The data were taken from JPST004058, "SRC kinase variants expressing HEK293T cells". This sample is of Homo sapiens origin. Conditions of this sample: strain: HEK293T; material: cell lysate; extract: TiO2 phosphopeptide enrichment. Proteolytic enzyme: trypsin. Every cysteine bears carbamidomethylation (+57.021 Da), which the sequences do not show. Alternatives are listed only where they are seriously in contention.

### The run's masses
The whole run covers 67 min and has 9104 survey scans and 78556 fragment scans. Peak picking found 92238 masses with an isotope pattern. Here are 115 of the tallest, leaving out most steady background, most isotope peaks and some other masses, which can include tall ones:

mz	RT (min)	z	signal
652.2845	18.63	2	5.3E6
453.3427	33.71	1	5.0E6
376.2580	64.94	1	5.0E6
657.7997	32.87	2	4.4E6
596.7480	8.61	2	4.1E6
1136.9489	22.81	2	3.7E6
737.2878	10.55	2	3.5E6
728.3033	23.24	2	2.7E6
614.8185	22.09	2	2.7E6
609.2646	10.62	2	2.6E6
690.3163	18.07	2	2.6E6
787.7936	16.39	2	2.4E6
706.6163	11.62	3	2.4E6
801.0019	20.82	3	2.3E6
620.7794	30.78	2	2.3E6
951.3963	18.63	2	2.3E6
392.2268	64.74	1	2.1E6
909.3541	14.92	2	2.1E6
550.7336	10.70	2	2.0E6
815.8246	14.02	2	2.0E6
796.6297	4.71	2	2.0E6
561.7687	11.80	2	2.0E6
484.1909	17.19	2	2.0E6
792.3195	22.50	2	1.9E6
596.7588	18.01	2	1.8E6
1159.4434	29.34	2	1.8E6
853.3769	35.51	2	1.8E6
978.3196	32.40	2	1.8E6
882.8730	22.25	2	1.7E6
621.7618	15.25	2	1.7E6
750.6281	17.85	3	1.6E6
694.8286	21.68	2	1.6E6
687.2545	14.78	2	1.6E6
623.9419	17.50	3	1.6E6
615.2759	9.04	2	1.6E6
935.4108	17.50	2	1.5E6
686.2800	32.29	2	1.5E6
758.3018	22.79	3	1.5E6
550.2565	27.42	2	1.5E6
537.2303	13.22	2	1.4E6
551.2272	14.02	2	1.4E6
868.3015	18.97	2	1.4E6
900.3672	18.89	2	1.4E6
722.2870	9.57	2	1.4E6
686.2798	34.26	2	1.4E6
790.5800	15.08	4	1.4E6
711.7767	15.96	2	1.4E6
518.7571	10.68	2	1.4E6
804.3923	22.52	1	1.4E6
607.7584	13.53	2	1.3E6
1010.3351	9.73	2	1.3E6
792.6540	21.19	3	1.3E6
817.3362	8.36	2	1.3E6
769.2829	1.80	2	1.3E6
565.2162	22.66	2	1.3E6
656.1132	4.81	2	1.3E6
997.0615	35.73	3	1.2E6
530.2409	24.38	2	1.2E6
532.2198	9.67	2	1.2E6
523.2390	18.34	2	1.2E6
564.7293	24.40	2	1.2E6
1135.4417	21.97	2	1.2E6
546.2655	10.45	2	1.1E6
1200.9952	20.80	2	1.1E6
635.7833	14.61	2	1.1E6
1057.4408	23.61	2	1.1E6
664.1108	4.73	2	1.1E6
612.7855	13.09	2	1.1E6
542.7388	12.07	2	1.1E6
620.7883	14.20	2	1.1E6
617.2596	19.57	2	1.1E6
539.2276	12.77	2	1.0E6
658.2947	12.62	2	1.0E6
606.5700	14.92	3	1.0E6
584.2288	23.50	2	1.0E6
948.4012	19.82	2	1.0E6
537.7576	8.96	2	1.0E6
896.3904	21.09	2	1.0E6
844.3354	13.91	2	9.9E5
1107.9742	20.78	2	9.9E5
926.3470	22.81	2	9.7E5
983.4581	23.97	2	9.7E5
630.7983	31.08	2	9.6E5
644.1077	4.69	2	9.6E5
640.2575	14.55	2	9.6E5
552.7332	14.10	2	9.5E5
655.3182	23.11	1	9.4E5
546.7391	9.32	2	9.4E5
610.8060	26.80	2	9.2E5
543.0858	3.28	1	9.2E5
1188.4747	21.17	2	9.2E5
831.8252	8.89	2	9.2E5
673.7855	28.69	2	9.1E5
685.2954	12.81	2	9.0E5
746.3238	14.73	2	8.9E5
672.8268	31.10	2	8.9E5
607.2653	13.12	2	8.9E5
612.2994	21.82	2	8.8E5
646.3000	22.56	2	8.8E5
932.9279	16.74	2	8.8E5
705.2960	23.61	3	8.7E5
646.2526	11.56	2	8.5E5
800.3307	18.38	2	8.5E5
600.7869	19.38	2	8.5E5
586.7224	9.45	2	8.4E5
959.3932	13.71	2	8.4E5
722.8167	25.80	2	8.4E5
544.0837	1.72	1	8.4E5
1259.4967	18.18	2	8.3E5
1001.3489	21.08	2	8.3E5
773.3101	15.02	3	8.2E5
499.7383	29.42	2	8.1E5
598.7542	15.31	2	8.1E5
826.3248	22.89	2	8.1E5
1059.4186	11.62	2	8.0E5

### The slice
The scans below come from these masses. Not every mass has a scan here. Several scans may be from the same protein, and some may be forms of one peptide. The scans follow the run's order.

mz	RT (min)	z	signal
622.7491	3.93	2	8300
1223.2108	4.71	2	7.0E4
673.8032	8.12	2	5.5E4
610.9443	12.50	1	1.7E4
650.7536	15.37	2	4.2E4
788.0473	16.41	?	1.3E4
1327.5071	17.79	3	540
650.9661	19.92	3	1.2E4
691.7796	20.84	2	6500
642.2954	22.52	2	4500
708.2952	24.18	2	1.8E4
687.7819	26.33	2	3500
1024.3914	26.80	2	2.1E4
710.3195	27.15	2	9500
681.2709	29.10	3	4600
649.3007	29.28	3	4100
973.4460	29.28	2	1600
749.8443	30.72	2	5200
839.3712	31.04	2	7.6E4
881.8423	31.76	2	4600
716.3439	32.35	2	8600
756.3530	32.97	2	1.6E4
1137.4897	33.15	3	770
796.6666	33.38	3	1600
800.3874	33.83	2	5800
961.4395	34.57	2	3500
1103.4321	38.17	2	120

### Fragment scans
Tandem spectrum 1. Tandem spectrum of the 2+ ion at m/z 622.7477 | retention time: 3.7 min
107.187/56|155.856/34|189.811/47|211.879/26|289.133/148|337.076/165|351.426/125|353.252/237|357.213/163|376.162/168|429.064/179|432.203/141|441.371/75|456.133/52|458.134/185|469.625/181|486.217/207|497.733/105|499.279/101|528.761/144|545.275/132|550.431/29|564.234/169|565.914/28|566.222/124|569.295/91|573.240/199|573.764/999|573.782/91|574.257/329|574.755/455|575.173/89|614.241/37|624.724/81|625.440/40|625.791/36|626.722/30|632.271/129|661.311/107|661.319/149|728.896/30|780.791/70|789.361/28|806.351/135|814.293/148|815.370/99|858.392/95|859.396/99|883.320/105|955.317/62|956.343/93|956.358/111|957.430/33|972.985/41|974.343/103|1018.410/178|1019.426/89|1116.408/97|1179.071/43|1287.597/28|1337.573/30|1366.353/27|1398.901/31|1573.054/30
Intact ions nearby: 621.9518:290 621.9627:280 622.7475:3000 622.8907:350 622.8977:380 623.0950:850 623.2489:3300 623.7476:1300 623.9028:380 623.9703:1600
Fragment annotation: 432.20 = y3; 661.31 = y5; 789.36 = y6; 956.36 = y7; 1116.41 = y8; 289.13 = b2; 456.13 = b3; 858.39 = y7-H3PO4; 1018.41 = y8-H3PO4; 486.22 = b4-H3PO4; 955.32 = b7-H2O; 573.76 = precursor-H3PO4^2; 614.24 = precursor-NH3^2; 859.40 = y7-H3PO4+i
Putative peptide: KCS(ph)QTQCPR (prob. 0.99)
From: Protein PML (PML, P29590)

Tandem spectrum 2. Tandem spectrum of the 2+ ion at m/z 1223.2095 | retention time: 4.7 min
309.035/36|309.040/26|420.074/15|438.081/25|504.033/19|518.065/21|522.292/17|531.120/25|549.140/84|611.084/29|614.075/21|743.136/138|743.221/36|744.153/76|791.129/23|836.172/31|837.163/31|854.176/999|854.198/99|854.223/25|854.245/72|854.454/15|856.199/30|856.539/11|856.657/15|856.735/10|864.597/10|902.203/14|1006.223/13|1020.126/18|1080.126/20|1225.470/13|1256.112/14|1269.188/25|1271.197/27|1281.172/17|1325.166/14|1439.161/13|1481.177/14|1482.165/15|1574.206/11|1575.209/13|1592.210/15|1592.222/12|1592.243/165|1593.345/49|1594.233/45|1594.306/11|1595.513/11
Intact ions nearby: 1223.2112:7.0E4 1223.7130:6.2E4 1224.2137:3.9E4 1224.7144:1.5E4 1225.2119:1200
Fragment annotation: no ion series assigned
Putative peptide: VILLENLT(ph)RFWPIIQIRIK (prob. 0.55); something else (prob. 0.45)
From: Cullin-7 (CUL7, Q14999), if the peptide is right

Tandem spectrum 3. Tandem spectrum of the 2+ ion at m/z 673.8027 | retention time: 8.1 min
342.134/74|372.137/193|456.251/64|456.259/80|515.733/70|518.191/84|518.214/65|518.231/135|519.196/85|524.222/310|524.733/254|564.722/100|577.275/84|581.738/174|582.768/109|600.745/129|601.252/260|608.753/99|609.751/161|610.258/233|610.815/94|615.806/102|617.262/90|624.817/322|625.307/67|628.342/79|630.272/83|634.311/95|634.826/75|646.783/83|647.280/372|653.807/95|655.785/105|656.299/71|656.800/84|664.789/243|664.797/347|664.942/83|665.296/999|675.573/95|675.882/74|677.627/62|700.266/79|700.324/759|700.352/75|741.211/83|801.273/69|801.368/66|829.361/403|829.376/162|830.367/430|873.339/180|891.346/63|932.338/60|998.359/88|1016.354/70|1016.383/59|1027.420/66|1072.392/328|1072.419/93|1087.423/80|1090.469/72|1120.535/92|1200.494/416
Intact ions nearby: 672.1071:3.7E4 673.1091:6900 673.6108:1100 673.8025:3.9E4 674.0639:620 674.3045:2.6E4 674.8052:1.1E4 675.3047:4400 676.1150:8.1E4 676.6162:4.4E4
Fragment annotation: 518.23 = y3; 647.28 = y4; 891.35 = y6; 524.22 = y7^2; 581.74 = y8^2; 617.26 = y9^2; 456.26 = b4; 700.32 = b6; 829.38 = b7; 1072.39 = b8; 1200.49 = b9; 600.75 = b9^2; 873.34 = y6-H2O; 608.75 = y9-NH3^2; 801.37 = a7; 624.82 = precursor-H3PO4^2; 664.80 = precursor-H2O^2; 665.30 = precursor-NH3^2
Putative peptide: IADREDEY(ph)KK (prob. 0.99)
From: Splicing factor 3B subunit 1 (SF3B1, O75533)

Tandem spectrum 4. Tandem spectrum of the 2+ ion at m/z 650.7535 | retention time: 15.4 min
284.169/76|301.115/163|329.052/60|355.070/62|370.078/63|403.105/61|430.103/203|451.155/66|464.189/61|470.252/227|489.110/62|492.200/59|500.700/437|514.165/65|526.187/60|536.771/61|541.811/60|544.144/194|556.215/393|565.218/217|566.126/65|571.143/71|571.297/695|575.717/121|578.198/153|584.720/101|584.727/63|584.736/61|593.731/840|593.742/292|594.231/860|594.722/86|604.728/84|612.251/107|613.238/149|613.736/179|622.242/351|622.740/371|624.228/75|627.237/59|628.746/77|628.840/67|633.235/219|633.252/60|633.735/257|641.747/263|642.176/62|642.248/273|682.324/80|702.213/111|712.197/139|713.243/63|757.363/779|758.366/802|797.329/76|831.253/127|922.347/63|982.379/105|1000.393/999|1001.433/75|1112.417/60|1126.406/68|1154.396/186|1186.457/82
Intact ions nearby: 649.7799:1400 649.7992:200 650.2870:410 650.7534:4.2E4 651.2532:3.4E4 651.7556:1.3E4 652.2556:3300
Fragment annotation: 284.17 = y2; 470.25 = y3; 571.30 = y4; 757.36 = y6; 1000.39 = y7; 500.70 = y7^2; 565.22 = y8^2; 1186.46 = y9; 593.73 = y9^2; 622.24 = y10^2; 301.12 = b4; 544.14 = b5; 831.25 = b8; 1154.40 = b10; 682.32 = y5-H2O; 982.38 = y7-H2O; 1112.42 = y8-NH3; 556.22 = y8-H2O^2; 584.73 = y9-H2O^2; 613.24 = y10-H2O^2; 613.74 = y10-NH3^2; 712.20 = b7-H2O; 1126.41 = a10; 641.75 = precursor-H2O^2; 430.10 = internal GEY(ph); 594.23 = y9^2+i; 622.74 = y10^2+i; 642.25 = precursor-H2O^2+i
Putative peptide: GGGEY(ph)GETWHK (prob. 0.99)
From: Prolyl endopeptidase (PREP, P48147)

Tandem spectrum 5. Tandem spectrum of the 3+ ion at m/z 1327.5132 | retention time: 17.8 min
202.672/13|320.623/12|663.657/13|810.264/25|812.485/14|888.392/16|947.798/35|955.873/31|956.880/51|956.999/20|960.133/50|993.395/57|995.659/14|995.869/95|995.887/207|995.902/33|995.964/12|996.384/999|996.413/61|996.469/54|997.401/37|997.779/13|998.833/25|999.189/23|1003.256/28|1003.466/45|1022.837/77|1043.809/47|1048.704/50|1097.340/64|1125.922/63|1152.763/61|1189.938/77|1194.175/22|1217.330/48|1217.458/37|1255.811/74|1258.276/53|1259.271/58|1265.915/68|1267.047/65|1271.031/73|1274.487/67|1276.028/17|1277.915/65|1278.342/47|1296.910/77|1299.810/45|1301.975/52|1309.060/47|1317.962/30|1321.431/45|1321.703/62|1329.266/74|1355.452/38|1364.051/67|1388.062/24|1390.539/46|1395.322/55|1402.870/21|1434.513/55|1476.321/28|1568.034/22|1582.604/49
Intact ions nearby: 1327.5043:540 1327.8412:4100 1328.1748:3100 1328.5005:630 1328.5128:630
Fragment annotation: no ion series assigned
Putative peptide: no confident match

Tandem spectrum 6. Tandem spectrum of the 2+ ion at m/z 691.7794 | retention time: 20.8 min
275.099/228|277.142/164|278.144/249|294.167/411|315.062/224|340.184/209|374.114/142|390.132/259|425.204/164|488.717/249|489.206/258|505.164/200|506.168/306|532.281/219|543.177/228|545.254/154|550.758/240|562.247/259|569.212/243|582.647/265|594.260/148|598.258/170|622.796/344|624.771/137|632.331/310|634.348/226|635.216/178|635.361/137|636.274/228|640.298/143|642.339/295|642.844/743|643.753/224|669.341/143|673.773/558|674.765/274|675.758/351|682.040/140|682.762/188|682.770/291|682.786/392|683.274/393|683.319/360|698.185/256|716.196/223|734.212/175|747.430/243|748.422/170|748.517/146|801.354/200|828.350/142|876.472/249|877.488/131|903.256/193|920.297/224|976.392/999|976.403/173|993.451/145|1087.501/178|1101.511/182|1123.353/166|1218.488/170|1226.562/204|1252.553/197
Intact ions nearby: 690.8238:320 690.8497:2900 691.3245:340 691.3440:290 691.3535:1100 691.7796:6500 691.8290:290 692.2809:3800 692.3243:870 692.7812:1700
Fragment annotation: 632.33 = y6; 976.40 = y8; 1123.35 = b9; 993.45 = y9-H3PO4; 275.10 = b2-NH3; 390.13 = b3-NH3; 734.21 = b5-NH3; 682.77 = precursor-H2O^2; 683.27 = precursor-NH3^2
Putative peptide: QYDT(ph)YGEEGLK (prob. 0.65); QYDTY(ph)GEEGLK (prob. 0.25)
The site of the modification is ambiguous.
From: DnaJ homolog subfamily B member 11 (DNAJB11, Q9UBS4)

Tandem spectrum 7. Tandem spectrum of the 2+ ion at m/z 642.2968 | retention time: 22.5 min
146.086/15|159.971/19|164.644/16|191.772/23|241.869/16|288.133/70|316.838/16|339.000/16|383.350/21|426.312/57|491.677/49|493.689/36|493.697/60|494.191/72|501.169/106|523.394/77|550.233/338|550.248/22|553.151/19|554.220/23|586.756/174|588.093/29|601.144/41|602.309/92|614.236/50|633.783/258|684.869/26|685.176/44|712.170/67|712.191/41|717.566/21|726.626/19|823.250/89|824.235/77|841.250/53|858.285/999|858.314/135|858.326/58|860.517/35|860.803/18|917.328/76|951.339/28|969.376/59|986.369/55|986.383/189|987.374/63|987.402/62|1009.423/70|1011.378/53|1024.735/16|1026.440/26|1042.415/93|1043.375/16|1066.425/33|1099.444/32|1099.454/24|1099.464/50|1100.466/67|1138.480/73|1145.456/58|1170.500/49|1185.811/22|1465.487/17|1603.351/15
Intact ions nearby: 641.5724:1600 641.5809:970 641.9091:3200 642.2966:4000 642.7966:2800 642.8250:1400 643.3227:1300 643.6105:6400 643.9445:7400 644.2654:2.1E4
Fragment annotation: 858.29 = y5; 986.38 = y6; 493.69 = y6^2; 1099.46 = y7; 550.23 = y7^2; 1170.50 = y8; 426.31 = b4; 1009.42 = b7; 501.17 = y3-NH3; 841.25 = y5-NH3; 633.78 = precursor-NH3^2; 1100.47 = y7+i
Putative peptide: LAIKPY(ph)Y(ph)QK (prob. 0.99)
From: Splicing factor, arginine/serine-rich 19 (SCAF1, Q9H7N4)

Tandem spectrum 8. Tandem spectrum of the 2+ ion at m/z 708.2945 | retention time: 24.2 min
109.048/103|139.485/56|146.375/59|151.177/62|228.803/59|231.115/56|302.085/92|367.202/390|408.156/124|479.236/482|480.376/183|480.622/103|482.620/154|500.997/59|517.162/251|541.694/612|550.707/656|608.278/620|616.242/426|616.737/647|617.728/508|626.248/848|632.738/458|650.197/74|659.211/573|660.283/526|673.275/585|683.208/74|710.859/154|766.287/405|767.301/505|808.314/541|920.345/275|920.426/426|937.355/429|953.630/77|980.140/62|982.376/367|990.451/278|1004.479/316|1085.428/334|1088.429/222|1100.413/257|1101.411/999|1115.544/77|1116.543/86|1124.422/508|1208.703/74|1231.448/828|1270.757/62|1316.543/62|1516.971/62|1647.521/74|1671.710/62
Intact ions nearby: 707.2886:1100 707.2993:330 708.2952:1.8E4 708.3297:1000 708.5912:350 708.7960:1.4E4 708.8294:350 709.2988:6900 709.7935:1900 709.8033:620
Fragment annotation: 808.31 = y6; 937.36 = y7; 1100.41 = y8; 550.71 = y8^2; 1231.45 = y9; 616.24 = y9^2; 479.24 = b4; 608.28 = b5; 920.35 = y7-NH3
Putative peptide: AIMYEETTY(ph)SK (prob. 0.90)
From: DNA mismatch repair protein Msh6 (MSH6, P52701)

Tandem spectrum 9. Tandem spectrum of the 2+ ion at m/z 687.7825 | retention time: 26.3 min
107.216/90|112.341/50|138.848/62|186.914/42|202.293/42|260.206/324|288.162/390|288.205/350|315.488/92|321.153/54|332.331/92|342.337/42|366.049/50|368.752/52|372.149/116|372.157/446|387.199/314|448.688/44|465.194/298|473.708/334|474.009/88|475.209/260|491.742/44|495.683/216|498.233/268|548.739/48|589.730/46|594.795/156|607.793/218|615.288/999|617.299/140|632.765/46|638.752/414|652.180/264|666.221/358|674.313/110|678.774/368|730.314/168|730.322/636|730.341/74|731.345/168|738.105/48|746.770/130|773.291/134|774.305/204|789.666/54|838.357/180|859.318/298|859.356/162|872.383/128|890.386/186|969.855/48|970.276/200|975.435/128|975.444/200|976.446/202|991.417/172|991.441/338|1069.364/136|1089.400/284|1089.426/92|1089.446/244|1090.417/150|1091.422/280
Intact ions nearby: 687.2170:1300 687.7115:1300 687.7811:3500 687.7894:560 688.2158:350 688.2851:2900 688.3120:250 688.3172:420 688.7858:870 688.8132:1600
Fragment annotation: 288.21 = y2; 859.32 = y7; 1089.40 = y9; 387.20 = b3; 674.31 = y6-H3PO4; 890.39 = y8-H3PO4; 991.44 = y9-H3PO4; 498.23 = b4-H2O; 1069.36 = b9-H2O; 678.77 = precursor-H2O^2
Putative peptide: VWTESS(ph)SDDLR (prob. 0.40); VWTES(ph)SSDDLR (prob. 0.30); VWTESSS(ph)DDLR (prob. 0.30)
The site of the modification is ambiguous.
From: Zinc finger transcription factor Trps1 (TRPS1, Q9UHF7)

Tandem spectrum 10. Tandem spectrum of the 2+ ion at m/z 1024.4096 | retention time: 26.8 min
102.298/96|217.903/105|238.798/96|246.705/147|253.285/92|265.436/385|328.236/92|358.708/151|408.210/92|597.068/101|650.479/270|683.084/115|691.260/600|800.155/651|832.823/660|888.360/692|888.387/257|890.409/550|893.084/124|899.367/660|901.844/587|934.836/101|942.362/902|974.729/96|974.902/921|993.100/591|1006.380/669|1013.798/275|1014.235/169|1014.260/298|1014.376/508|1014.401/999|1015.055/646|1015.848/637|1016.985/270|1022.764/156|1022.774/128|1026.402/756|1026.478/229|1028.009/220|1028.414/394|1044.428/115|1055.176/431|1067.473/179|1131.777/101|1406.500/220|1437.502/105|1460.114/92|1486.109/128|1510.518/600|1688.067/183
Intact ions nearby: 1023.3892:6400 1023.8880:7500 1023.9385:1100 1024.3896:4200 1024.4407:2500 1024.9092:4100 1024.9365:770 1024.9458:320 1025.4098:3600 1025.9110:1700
Fragment annotation: no ion series assigned
Putative peptide: no peptide assigned

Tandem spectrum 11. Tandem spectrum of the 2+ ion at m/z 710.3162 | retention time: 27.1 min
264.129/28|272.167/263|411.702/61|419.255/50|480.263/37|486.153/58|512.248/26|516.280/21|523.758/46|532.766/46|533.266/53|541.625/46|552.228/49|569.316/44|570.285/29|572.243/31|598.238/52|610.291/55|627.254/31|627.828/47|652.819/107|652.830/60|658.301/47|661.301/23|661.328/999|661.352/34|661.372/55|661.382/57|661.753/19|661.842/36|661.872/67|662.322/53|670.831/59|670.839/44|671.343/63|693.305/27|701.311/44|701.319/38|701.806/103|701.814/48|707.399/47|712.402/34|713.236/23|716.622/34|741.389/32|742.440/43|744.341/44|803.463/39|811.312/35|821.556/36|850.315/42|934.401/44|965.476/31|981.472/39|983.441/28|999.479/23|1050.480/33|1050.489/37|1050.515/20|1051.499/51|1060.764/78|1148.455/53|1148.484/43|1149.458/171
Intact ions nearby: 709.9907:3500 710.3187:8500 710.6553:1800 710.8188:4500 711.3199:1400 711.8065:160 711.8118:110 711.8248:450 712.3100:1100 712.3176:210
Fragment annotation: no ion series assigned
Putative peptide: not identified

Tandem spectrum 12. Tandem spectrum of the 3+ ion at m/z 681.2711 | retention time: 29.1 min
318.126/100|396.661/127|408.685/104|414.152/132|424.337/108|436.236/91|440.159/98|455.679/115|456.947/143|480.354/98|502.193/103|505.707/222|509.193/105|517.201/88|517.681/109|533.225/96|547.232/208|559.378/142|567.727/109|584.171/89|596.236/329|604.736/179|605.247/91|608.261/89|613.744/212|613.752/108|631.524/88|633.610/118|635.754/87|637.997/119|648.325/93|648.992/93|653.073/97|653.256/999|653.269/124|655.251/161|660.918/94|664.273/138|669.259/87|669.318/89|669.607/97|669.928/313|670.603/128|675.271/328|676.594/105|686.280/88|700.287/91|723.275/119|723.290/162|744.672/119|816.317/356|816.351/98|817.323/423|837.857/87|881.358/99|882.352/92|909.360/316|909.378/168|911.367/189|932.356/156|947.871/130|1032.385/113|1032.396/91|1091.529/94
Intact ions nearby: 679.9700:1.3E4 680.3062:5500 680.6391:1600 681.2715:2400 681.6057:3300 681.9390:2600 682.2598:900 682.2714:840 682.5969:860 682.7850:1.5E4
Fragment annotation: 596.24 = y5; 653.26 = y6; 816.32 = y7; 1032.40 = y9; 723.29 = b6; 909.36 = b7; 505.71 = b8^2; 613.74 = b10^2; 318.13 = y6-H2O^2; 440.16 = b3-H2O; 547.23 = b9-H2O^2; 604.74 = b10-H2O^2; 686.28 = b11-H2O^2; 675.27 = precursor-H2O^3
Putative peptide: Y(ph)TIGHAWTTDYGCSDSK (prob. 0.90)
From: Prolyl endopeptidase (PREP, P48147)

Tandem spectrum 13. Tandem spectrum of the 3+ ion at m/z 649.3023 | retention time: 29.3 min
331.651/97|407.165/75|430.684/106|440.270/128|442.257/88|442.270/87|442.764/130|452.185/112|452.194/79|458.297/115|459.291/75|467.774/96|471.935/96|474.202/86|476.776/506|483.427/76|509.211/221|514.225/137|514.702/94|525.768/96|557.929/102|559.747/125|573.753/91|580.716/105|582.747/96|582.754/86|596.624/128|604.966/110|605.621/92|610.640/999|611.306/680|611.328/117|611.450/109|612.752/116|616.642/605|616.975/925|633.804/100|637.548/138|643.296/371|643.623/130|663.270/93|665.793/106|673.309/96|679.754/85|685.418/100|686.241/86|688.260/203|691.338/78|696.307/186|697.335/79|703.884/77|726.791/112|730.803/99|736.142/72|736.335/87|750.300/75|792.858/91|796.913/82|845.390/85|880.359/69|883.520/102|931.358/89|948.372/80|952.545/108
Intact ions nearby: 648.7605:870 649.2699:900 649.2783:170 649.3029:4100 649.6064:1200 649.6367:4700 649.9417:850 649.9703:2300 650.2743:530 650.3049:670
Fragment annotation: 458.30 = y4; 685.42 = y6; 883.52 = y8; 442.27 = y8^2; 525.77 = y9^2; 633.80 = y11^2; 452.19 = b4; 580.72 = b10^2; 688.26 = b12^2; 952.55 = y9-H3PO4; 476.78 = y9-H3PO4^2; 663.27 = b6-NH3; 331.65 = b6-H2O^2; 750.30 = b7-NH3; 679.75 = b12-NH3^2; 616.64 = precursor-H3PO4^3; 643.30 = precursor-H2O^3; 643.62 = precursor-NH3^3; 616.98 = precursor-H3PO4^3+i
Putative peptide: QEGHLDSES(ph)PTNIPLTK (prob. 0.95)
From: Pleckstrin homology domain-containing family G member 2 (PLEKHG2, Q9H7P9)

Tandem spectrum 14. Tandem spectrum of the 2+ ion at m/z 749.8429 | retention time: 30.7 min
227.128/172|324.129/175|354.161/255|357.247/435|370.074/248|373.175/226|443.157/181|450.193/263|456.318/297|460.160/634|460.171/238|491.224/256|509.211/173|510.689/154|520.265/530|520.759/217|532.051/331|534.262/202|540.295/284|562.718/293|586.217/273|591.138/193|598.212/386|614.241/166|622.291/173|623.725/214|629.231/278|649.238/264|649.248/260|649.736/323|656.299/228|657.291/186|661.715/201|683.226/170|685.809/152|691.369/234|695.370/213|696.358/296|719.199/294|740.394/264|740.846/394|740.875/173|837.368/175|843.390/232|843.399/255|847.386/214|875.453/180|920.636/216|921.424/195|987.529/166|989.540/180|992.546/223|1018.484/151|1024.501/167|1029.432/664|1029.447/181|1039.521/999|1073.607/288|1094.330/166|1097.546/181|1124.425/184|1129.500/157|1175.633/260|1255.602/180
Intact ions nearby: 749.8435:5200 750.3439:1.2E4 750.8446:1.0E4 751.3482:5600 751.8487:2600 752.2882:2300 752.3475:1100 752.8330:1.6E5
Fragment annotation: 357.25 = y3; 456.32 = y4; 843.40 = y7; 1039.52 = y9; 520.27 = y9^2; 1255.60 = y11; 685.81 = y12^2; 460.17 = b5; 656.30 = b7; 1124.43 = b11-H2O; 740.85 = precursor-H2O^2
Putative peptide: AGDDTPVGY(ph)SVPIK (prob. 0.65); something else (prob. 0.35)
From: Zinc finger transcription factor Trps1 (TRPS1, Q9UHF7), if the peptide is right

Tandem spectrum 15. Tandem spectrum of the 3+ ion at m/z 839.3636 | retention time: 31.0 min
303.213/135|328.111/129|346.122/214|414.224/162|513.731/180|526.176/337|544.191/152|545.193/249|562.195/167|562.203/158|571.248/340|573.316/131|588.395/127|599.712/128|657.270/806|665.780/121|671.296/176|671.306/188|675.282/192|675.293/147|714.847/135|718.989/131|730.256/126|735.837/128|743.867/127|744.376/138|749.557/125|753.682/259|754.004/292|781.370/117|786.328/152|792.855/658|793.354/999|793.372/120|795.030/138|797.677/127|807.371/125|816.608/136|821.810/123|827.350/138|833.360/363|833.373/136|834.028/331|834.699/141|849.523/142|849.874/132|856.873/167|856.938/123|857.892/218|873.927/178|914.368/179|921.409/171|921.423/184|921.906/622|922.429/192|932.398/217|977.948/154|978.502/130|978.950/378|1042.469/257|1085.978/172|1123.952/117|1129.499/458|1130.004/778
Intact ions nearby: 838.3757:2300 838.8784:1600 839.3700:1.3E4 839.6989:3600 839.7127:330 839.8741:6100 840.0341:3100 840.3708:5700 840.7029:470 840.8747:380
Fragment annotation: 303.21 = y2; 513.73 = y9^2; 571.25 = y10^2; 792.86 = y14^2; 856.87 = y15^2; 921.41 = y16^2; 977.95 = y17^2; 1042.47 = y18^2; 1085.98 = y19^2; 1129.50 = y20^2; 346.12 = b3; 562.20 = b5; 675.28 = b6; 932.40 = b8; 414.22 = y8-H3PO4^2; 743.87 = y14-H3PO4^2; 328.11 = b3-H2O; 544.19 = b5-H2O; 657.27 = b6-H2O; 914.37 = b8-H2O; 833.36 = precursor-H2O^3; 793.35 = y14^2+i; 1130.00 = y20^2+i
Putative peptide: EESSELEQPFAQDTSS(ph)VGPDRK (prob. 0.50); EESSELEQPFAQDTS(ph)SVGPDRK (prob. 0.40); EESSELEQPFAQDT(ph)SSVGPDRK (prob. 0.10)
The site of the modification is ambiguous.
From: Scaffold attachment factor B1 (SAFB, Q15424) (or a close relative)

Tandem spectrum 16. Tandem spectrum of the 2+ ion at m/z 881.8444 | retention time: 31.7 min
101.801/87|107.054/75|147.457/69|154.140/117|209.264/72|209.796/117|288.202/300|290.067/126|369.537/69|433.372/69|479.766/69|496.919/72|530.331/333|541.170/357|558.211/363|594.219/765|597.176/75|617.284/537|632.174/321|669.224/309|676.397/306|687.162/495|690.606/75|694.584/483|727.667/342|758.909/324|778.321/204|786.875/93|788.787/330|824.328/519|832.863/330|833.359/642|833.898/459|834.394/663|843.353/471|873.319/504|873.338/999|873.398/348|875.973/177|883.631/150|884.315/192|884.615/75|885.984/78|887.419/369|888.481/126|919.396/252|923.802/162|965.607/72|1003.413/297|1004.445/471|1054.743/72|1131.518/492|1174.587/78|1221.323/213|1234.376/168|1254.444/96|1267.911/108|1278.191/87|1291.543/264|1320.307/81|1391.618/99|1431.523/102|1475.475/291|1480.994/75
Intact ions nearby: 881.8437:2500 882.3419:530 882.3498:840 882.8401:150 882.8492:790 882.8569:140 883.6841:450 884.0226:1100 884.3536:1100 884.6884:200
Fragment annotation: 288.20 = y2; 530.33 = y4; 1003.41 = y7; 1131.52 = y8; 1291.54 = y9; 824.33 = y11^2; 632.17 = b4; 1475.48 = b10; 832.86 = precursor-H3PO4^2; 873.34 = precursor-NH3^2; 833.36 = precursor-H3PO4^2+i
Putative peptide: DY(ph)ICKDDY(ph)IELR (prob. 0.99)
From: m7GpppN-mRNA hydrolase (DCP2, Q8IU60)

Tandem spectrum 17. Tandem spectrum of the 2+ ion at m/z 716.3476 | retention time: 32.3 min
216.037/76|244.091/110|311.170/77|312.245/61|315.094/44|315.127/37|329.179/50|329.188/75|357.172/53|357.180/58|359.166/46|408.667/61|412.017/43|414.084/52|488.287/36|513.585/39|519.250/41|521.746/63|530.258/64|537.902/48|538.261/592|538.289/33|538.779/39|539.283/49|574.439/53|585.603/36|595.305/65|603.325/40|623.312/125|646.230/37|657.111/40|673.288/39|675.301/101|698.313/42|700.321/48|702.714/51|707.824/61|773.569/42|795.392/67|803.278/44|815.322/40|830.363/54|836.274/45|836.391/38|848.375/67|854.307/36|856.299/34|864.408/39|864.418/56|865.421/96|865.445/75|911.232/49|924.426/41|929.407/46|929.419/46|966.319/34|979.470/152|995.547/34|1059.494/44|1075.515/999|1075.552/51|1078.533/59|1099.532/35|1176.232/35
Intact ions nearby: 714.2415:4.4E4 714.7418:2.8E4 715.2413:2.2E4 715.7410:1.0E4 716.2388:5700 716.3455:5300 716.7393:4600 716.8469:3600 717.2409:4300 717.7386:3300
Fragment annotation: 488.29 = y4; 864.42 = y7; 1075.52 = y9; 538.26 = y9^2; 623.31 = y11^2; 244.09 = b3; 357.18 = b4; 830.36 = b8; 700.32 = y6-NH3; 698.31 = b7-NH3; 329.18 = a4; 707.82 = precursor-NH3^2
Putative peptide: GEGLPNFDNNNIK (prob. 0.99)
From: DnaJ homolog subfamily B member 11 (DNAJB11, Q9UBS4)

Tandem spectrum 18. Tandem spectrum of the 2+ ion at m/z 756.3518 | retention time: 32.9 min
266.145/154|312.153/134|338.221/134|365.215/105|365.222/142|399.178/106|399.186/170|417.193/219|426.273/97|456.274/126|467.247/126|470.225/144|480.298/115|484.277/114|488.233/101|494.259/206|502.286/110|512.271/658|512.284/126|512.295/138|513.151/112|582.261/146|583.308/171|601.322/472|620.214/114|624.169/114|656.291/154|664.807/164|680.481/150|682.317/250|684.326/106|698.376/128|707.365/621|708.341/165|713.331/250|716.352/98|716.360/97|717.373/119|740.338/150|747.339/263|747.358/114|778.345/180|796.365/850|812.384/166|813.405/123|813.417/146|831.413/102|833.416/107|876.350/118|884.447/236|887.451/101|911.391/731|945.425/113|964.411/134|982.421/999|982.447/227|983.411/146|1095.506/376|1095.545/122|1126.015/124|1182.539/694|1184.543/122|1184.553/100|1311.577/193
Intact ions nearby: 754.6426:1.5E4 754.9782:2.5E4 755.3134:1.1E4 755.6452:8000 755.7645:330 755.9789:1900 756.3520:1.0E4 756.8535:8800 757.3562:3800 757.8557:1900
Fragment annotation: 682.32 = y6; 796.37 = y8; 911.39 = y9; 982.42 = y10; 1095.51 = y11; 1182.54 = y12; 1311.58 = y13; 656.29 = y13^2; 417.19 = b4; 601.32 = b6; 716.35 = b7; 426.27 = y4-H3PO4; 698.38 = y8-H3PO4; 778.35 = y8-H2O; 813.41 = y9-H3PO4; 884.45 = y10-H3PO4; 964.41 = y10-H2O; 312.15 = b3-H2O; 399.19 = b4-H2O; 512.27 = b5-H2O; 583.31 = b6-H2O; 812.38 = b9-H2O; 707.37 = precursor-H3PO4^2; 747.34 = precursor-H2O^2
Putative peptide: SLESLADGGSAS(ph)PIK (prob. 0.95)
From: Fanconi anemia group E protein (FANCE, Q9HB96)

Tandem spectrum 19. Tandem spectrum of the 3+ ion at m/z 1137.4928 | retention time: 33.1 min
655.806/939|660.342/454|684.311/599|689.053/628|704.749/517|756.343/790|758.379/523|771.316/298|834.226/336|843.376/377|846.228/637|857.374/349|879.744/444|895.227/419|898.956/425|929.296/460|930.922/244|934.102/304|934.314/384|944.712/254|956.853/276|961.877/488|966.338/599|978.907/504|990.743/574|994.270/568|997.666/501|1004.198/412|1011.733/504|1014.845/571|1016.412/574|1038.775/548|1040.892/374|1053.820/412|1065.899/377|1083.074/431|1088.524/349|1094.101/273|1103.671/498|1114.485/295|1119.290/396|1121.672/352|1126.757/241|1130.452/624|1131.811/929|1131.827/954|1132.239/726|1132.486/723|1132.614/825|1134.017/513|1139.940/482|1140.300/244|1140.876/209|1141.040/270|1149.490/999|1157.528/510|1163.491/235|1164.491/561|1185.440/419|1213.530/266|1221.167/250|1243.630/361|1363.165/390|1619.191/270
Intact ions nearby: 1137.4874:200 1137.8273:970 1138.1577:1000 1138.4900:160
Fragment annotation: 756.34 = y5; 843.38 = y6; 1213.53 = y10; 655.81 = y11^2; 684.31 = y12^2; 1114.49 = b10; 978.91 = b18^2; 1163.49 = b23^2; 1131.81 = precursor-NH3^3
Putative peptide: NNVGERDDDVPADMVAEESGPGAQNSPY(ph)QLR (prob. 0.90)
From: F-box only protein 11 (FBXO11, Q86XK2)

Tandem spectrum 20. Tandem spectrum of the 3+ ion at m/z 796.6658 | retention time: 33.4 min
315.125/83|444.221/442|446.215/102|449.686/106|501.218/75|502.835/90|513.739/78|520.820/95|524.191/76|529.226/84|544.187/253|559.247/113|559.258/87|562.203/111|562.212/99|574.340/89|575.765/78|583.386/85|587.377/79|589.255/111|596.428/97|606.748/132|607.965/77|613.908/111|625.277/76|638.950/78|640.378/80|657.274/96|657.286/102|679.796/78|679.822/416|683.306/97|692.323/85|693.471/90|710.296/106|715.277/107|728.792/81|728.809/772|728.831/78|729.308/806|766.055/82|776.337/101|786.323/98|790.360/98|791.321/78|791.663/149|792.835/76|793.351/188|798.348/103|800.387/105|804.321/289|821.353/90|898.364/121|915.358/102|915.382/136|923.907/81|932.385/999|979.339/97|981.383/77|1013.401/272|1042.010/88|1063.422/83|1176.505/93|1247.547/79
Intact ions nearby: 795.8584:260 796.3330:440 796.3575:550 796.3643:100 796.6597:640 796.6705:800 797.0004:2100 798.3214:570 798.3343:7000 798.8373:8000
Fragment annotation: 444.22 = y4; 710.30 = y6; 898.36 = y8; 449.69 = y8^2; 1013.40 = y9; 606.75 = y11^2; 728.81 = y13^2; 792.84 = y14^2; 562.20 = b5; 804.32 = b7; 932.39 = b8; 1176.51 = b10; 1247.55 = b11; 800.39 = y8-H3PO4; 679.82 = y13-H3PO4^2; 544.19 = b5-H2O; 657.27 = b6-H2O; 786.32 = b7-H2O; 915.36 = b8-NH3; 559.25 = internal PFAQD; 729.31 = y13^2+i
Putative peptide: EESSELEQPFAQDTSS(ph)VGPDR (prob. 0.60); EESSELEQPFAQDTS(ph)SVGPDR (prob. 0.25); EESSELEQPFAQDT(ph)SSVGPDR (prob. 0.05)
The site of the modification is ambiguous.
From: Scaffold attachment factor B1 (SAFB, Q15424) (or a close relative)

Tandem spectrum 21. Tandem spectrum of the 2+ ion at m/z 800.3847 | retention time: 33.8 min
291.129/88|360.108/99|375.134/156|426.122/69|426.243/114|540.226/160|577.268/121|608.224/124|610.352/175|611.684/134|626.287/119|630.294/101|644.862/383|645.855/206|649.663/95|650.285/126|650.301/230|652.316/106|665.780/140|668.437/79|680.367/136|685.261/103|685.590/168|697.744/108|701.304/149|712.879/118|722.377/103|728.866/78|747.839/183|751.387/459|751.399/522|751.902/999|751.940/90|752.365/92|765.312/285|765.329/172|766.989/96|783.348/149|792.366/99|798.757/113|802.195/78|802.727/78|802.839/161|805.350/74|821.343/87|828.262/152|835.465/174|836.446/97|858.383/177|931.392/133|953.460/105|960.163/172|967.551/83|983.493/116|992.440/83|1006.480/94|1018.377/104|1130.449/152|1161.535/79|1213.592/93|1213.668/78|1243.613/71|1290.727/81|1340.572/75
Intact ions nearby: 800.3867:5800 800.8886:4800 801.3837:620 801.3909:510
Fragment annotation: 668.44 = y6; 1213.59 = y10; 765.33 = b7; 1130.45 = b10; 1340.57 = b12; 751.40 = precursor-H3PO4^2
Putative peptide: LGSESQYS(ph)PTPLLK (prob. 0.60); something else (prob. 0.40)
From: Small subunit processome component 20 homolog (UTP20, O75691), if the peptide is right

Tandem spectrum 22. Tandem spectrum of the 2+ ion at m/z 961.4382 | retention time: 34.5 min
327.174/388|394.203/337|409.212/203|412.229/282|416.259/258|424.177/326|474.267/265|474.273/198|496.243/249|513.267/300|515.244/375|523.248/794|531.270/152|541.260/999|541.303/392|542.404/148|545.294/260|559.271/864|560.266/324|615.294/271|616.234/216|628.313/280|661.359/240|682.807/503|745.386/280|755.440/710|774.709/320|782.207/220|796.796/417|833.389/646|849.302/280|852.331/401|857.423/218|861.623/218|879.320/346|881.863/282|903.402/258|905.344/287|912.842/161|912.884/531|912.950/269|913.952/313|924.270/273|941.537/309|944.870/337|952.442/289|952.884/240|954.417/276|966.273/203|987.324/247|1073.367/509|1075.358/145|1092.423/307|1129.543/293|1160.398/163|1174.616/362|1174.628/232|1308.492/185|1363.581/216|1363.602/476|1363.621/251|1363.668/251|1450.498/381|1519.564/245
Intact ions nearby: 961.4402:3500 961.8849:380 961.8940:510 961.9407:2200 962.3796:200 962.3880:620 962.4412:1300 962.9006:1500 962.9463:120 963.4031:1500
Fragment annotation: 474.27 = y4; 755.44 = y7; 1363.60 = y12; 559.27 = b6; 541.26 = b6-H2O; 952.44 = precursor-H2O^2
Putative peptide: AATESVPCSPS(ph)PLAGEIR (prob. 0.65); AATESVPCS(ph)PSPLAGEIR (prob. 0.25)
The site of the modification is ambiguous.
From: Uncharacterized protein C19orf47 (C19orf47, Q8N9M1)

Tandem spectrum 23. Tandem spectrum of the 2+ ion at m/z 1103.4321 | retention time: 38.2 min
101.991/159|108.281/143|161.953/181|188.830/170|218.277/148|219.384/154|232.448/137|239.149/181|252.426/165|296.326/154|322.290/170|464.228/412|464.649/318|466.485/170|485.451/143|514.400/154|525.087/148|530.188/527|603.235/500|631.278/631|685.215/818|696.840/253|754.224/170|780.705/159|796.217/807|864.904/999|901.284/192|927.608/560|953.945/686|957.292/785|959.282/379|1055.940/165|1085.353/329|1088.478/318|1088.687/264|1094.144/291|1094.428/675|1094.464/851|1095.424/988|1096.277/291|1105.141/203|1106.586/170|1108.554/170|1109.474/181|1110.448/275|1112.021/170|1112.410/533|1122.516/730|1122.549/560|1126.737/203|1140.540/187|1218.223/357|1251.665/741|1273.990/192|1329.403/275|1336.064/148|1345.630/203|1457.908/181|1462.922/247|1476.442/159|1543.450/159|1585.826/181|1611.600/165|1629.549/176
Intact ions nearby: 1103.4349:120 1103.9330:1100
Fragment annotation: no ion series assigned
Putative peptide: unknown

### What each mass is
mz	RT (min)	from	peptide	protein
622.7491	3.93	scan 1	KCS(ph)QTQCPR	PML
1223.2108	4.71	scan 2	VILLENLT(ph)RFWPIIQIRIK (uncertain)	CUL7, if the peptide is right
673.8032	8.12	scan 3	IADREDEY(ph)KK	SF3B1
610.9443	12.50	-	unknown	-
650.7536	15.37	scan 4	GGGEY(ph)GETWHK	PREP
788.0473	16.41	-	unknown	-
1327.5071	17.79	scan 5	unknown	-
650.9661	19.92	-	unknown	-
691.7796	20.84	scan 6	QYDT(ph)YGEEGLK (site uncertain)	DNAJB11
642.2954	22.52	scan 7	LAIKPY(ph)Y(ph)QK	SCAF1
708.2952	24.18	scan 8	AIMYEETTY(ph)SK	MSH6
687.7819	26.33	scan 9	VWTESS(ph)SDDLR (site uncertain)	TRPS1
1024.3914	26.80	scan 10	unknown	-
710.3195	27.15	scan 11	unknown	-
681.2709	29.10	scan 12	Y(ph)TIGHAWTTDYGCSDSK	PREP
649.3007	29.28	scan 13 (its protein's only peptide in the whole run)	QEGHLDSES(ph)PTNIPLTK	PLEKHG2 (rests on one peptide)
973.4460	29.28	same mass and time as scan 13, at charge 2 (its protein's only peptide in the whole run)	QEGHLDSES(ph)PTNIPLTK	PLEKHG2 (rests on one peptide)
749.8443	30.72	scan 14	AGDDTPVGY(ph)SVPIK (uncertain)	TRPS1, if the peptide is right
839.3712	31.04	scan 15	EESSELEQPFAQDTSS(ph)VGPDRK (site uncertain)	SAFB (or a close relative)
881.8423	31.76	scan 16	DY(ph)ICKDDY(ph)IELR	DCP2
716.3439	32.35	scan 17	GEGLPNFDNNNIK	DNAJB11
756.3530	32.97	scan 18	SLESLADGGSAS(ph)PIK	FANCE
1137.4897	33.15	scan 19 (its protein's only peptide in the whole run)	NNVGERDDDVPADMVAEESGPGAQNSPY(ph)QLR	FBXO11 (rests on one peptide)
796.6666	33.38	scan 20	EESSELEQPFAQDTSS(ph)VGPDR (site uncertain)	SAFB (or a close relative)
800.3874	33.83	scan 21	LGSESQYS(ph)PTPLLK (uncertain)	UTP20, if the peptide is right
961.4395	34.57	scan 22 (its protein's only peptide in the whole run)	AATESVPCSPS(ph)PLAGEIR (site uncertain)	C19orf47 (rests on one peptide)
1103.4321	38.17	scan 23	unknown	-

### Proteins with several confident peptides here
- Scans 4 and 12: 2 peptides of Prolyl endopeptidase (PREP, P48147). These scans cover residues 506-516 and 589-605 of its 710 residues.
- Scans 6 and 17: 2 peptides of DnaJ homolog subfamily B member 11 (DNAJB11, Q9UBS4). These scans cover residues 85-95 and 303-315 of its 358 residues.
- Scans 15 and 20: 2 peptides of Scaffold attachment factor B1 (SAFB, Q15424). These scans cover residues 232-253 of its 915 residues. Each could also come from a close relative.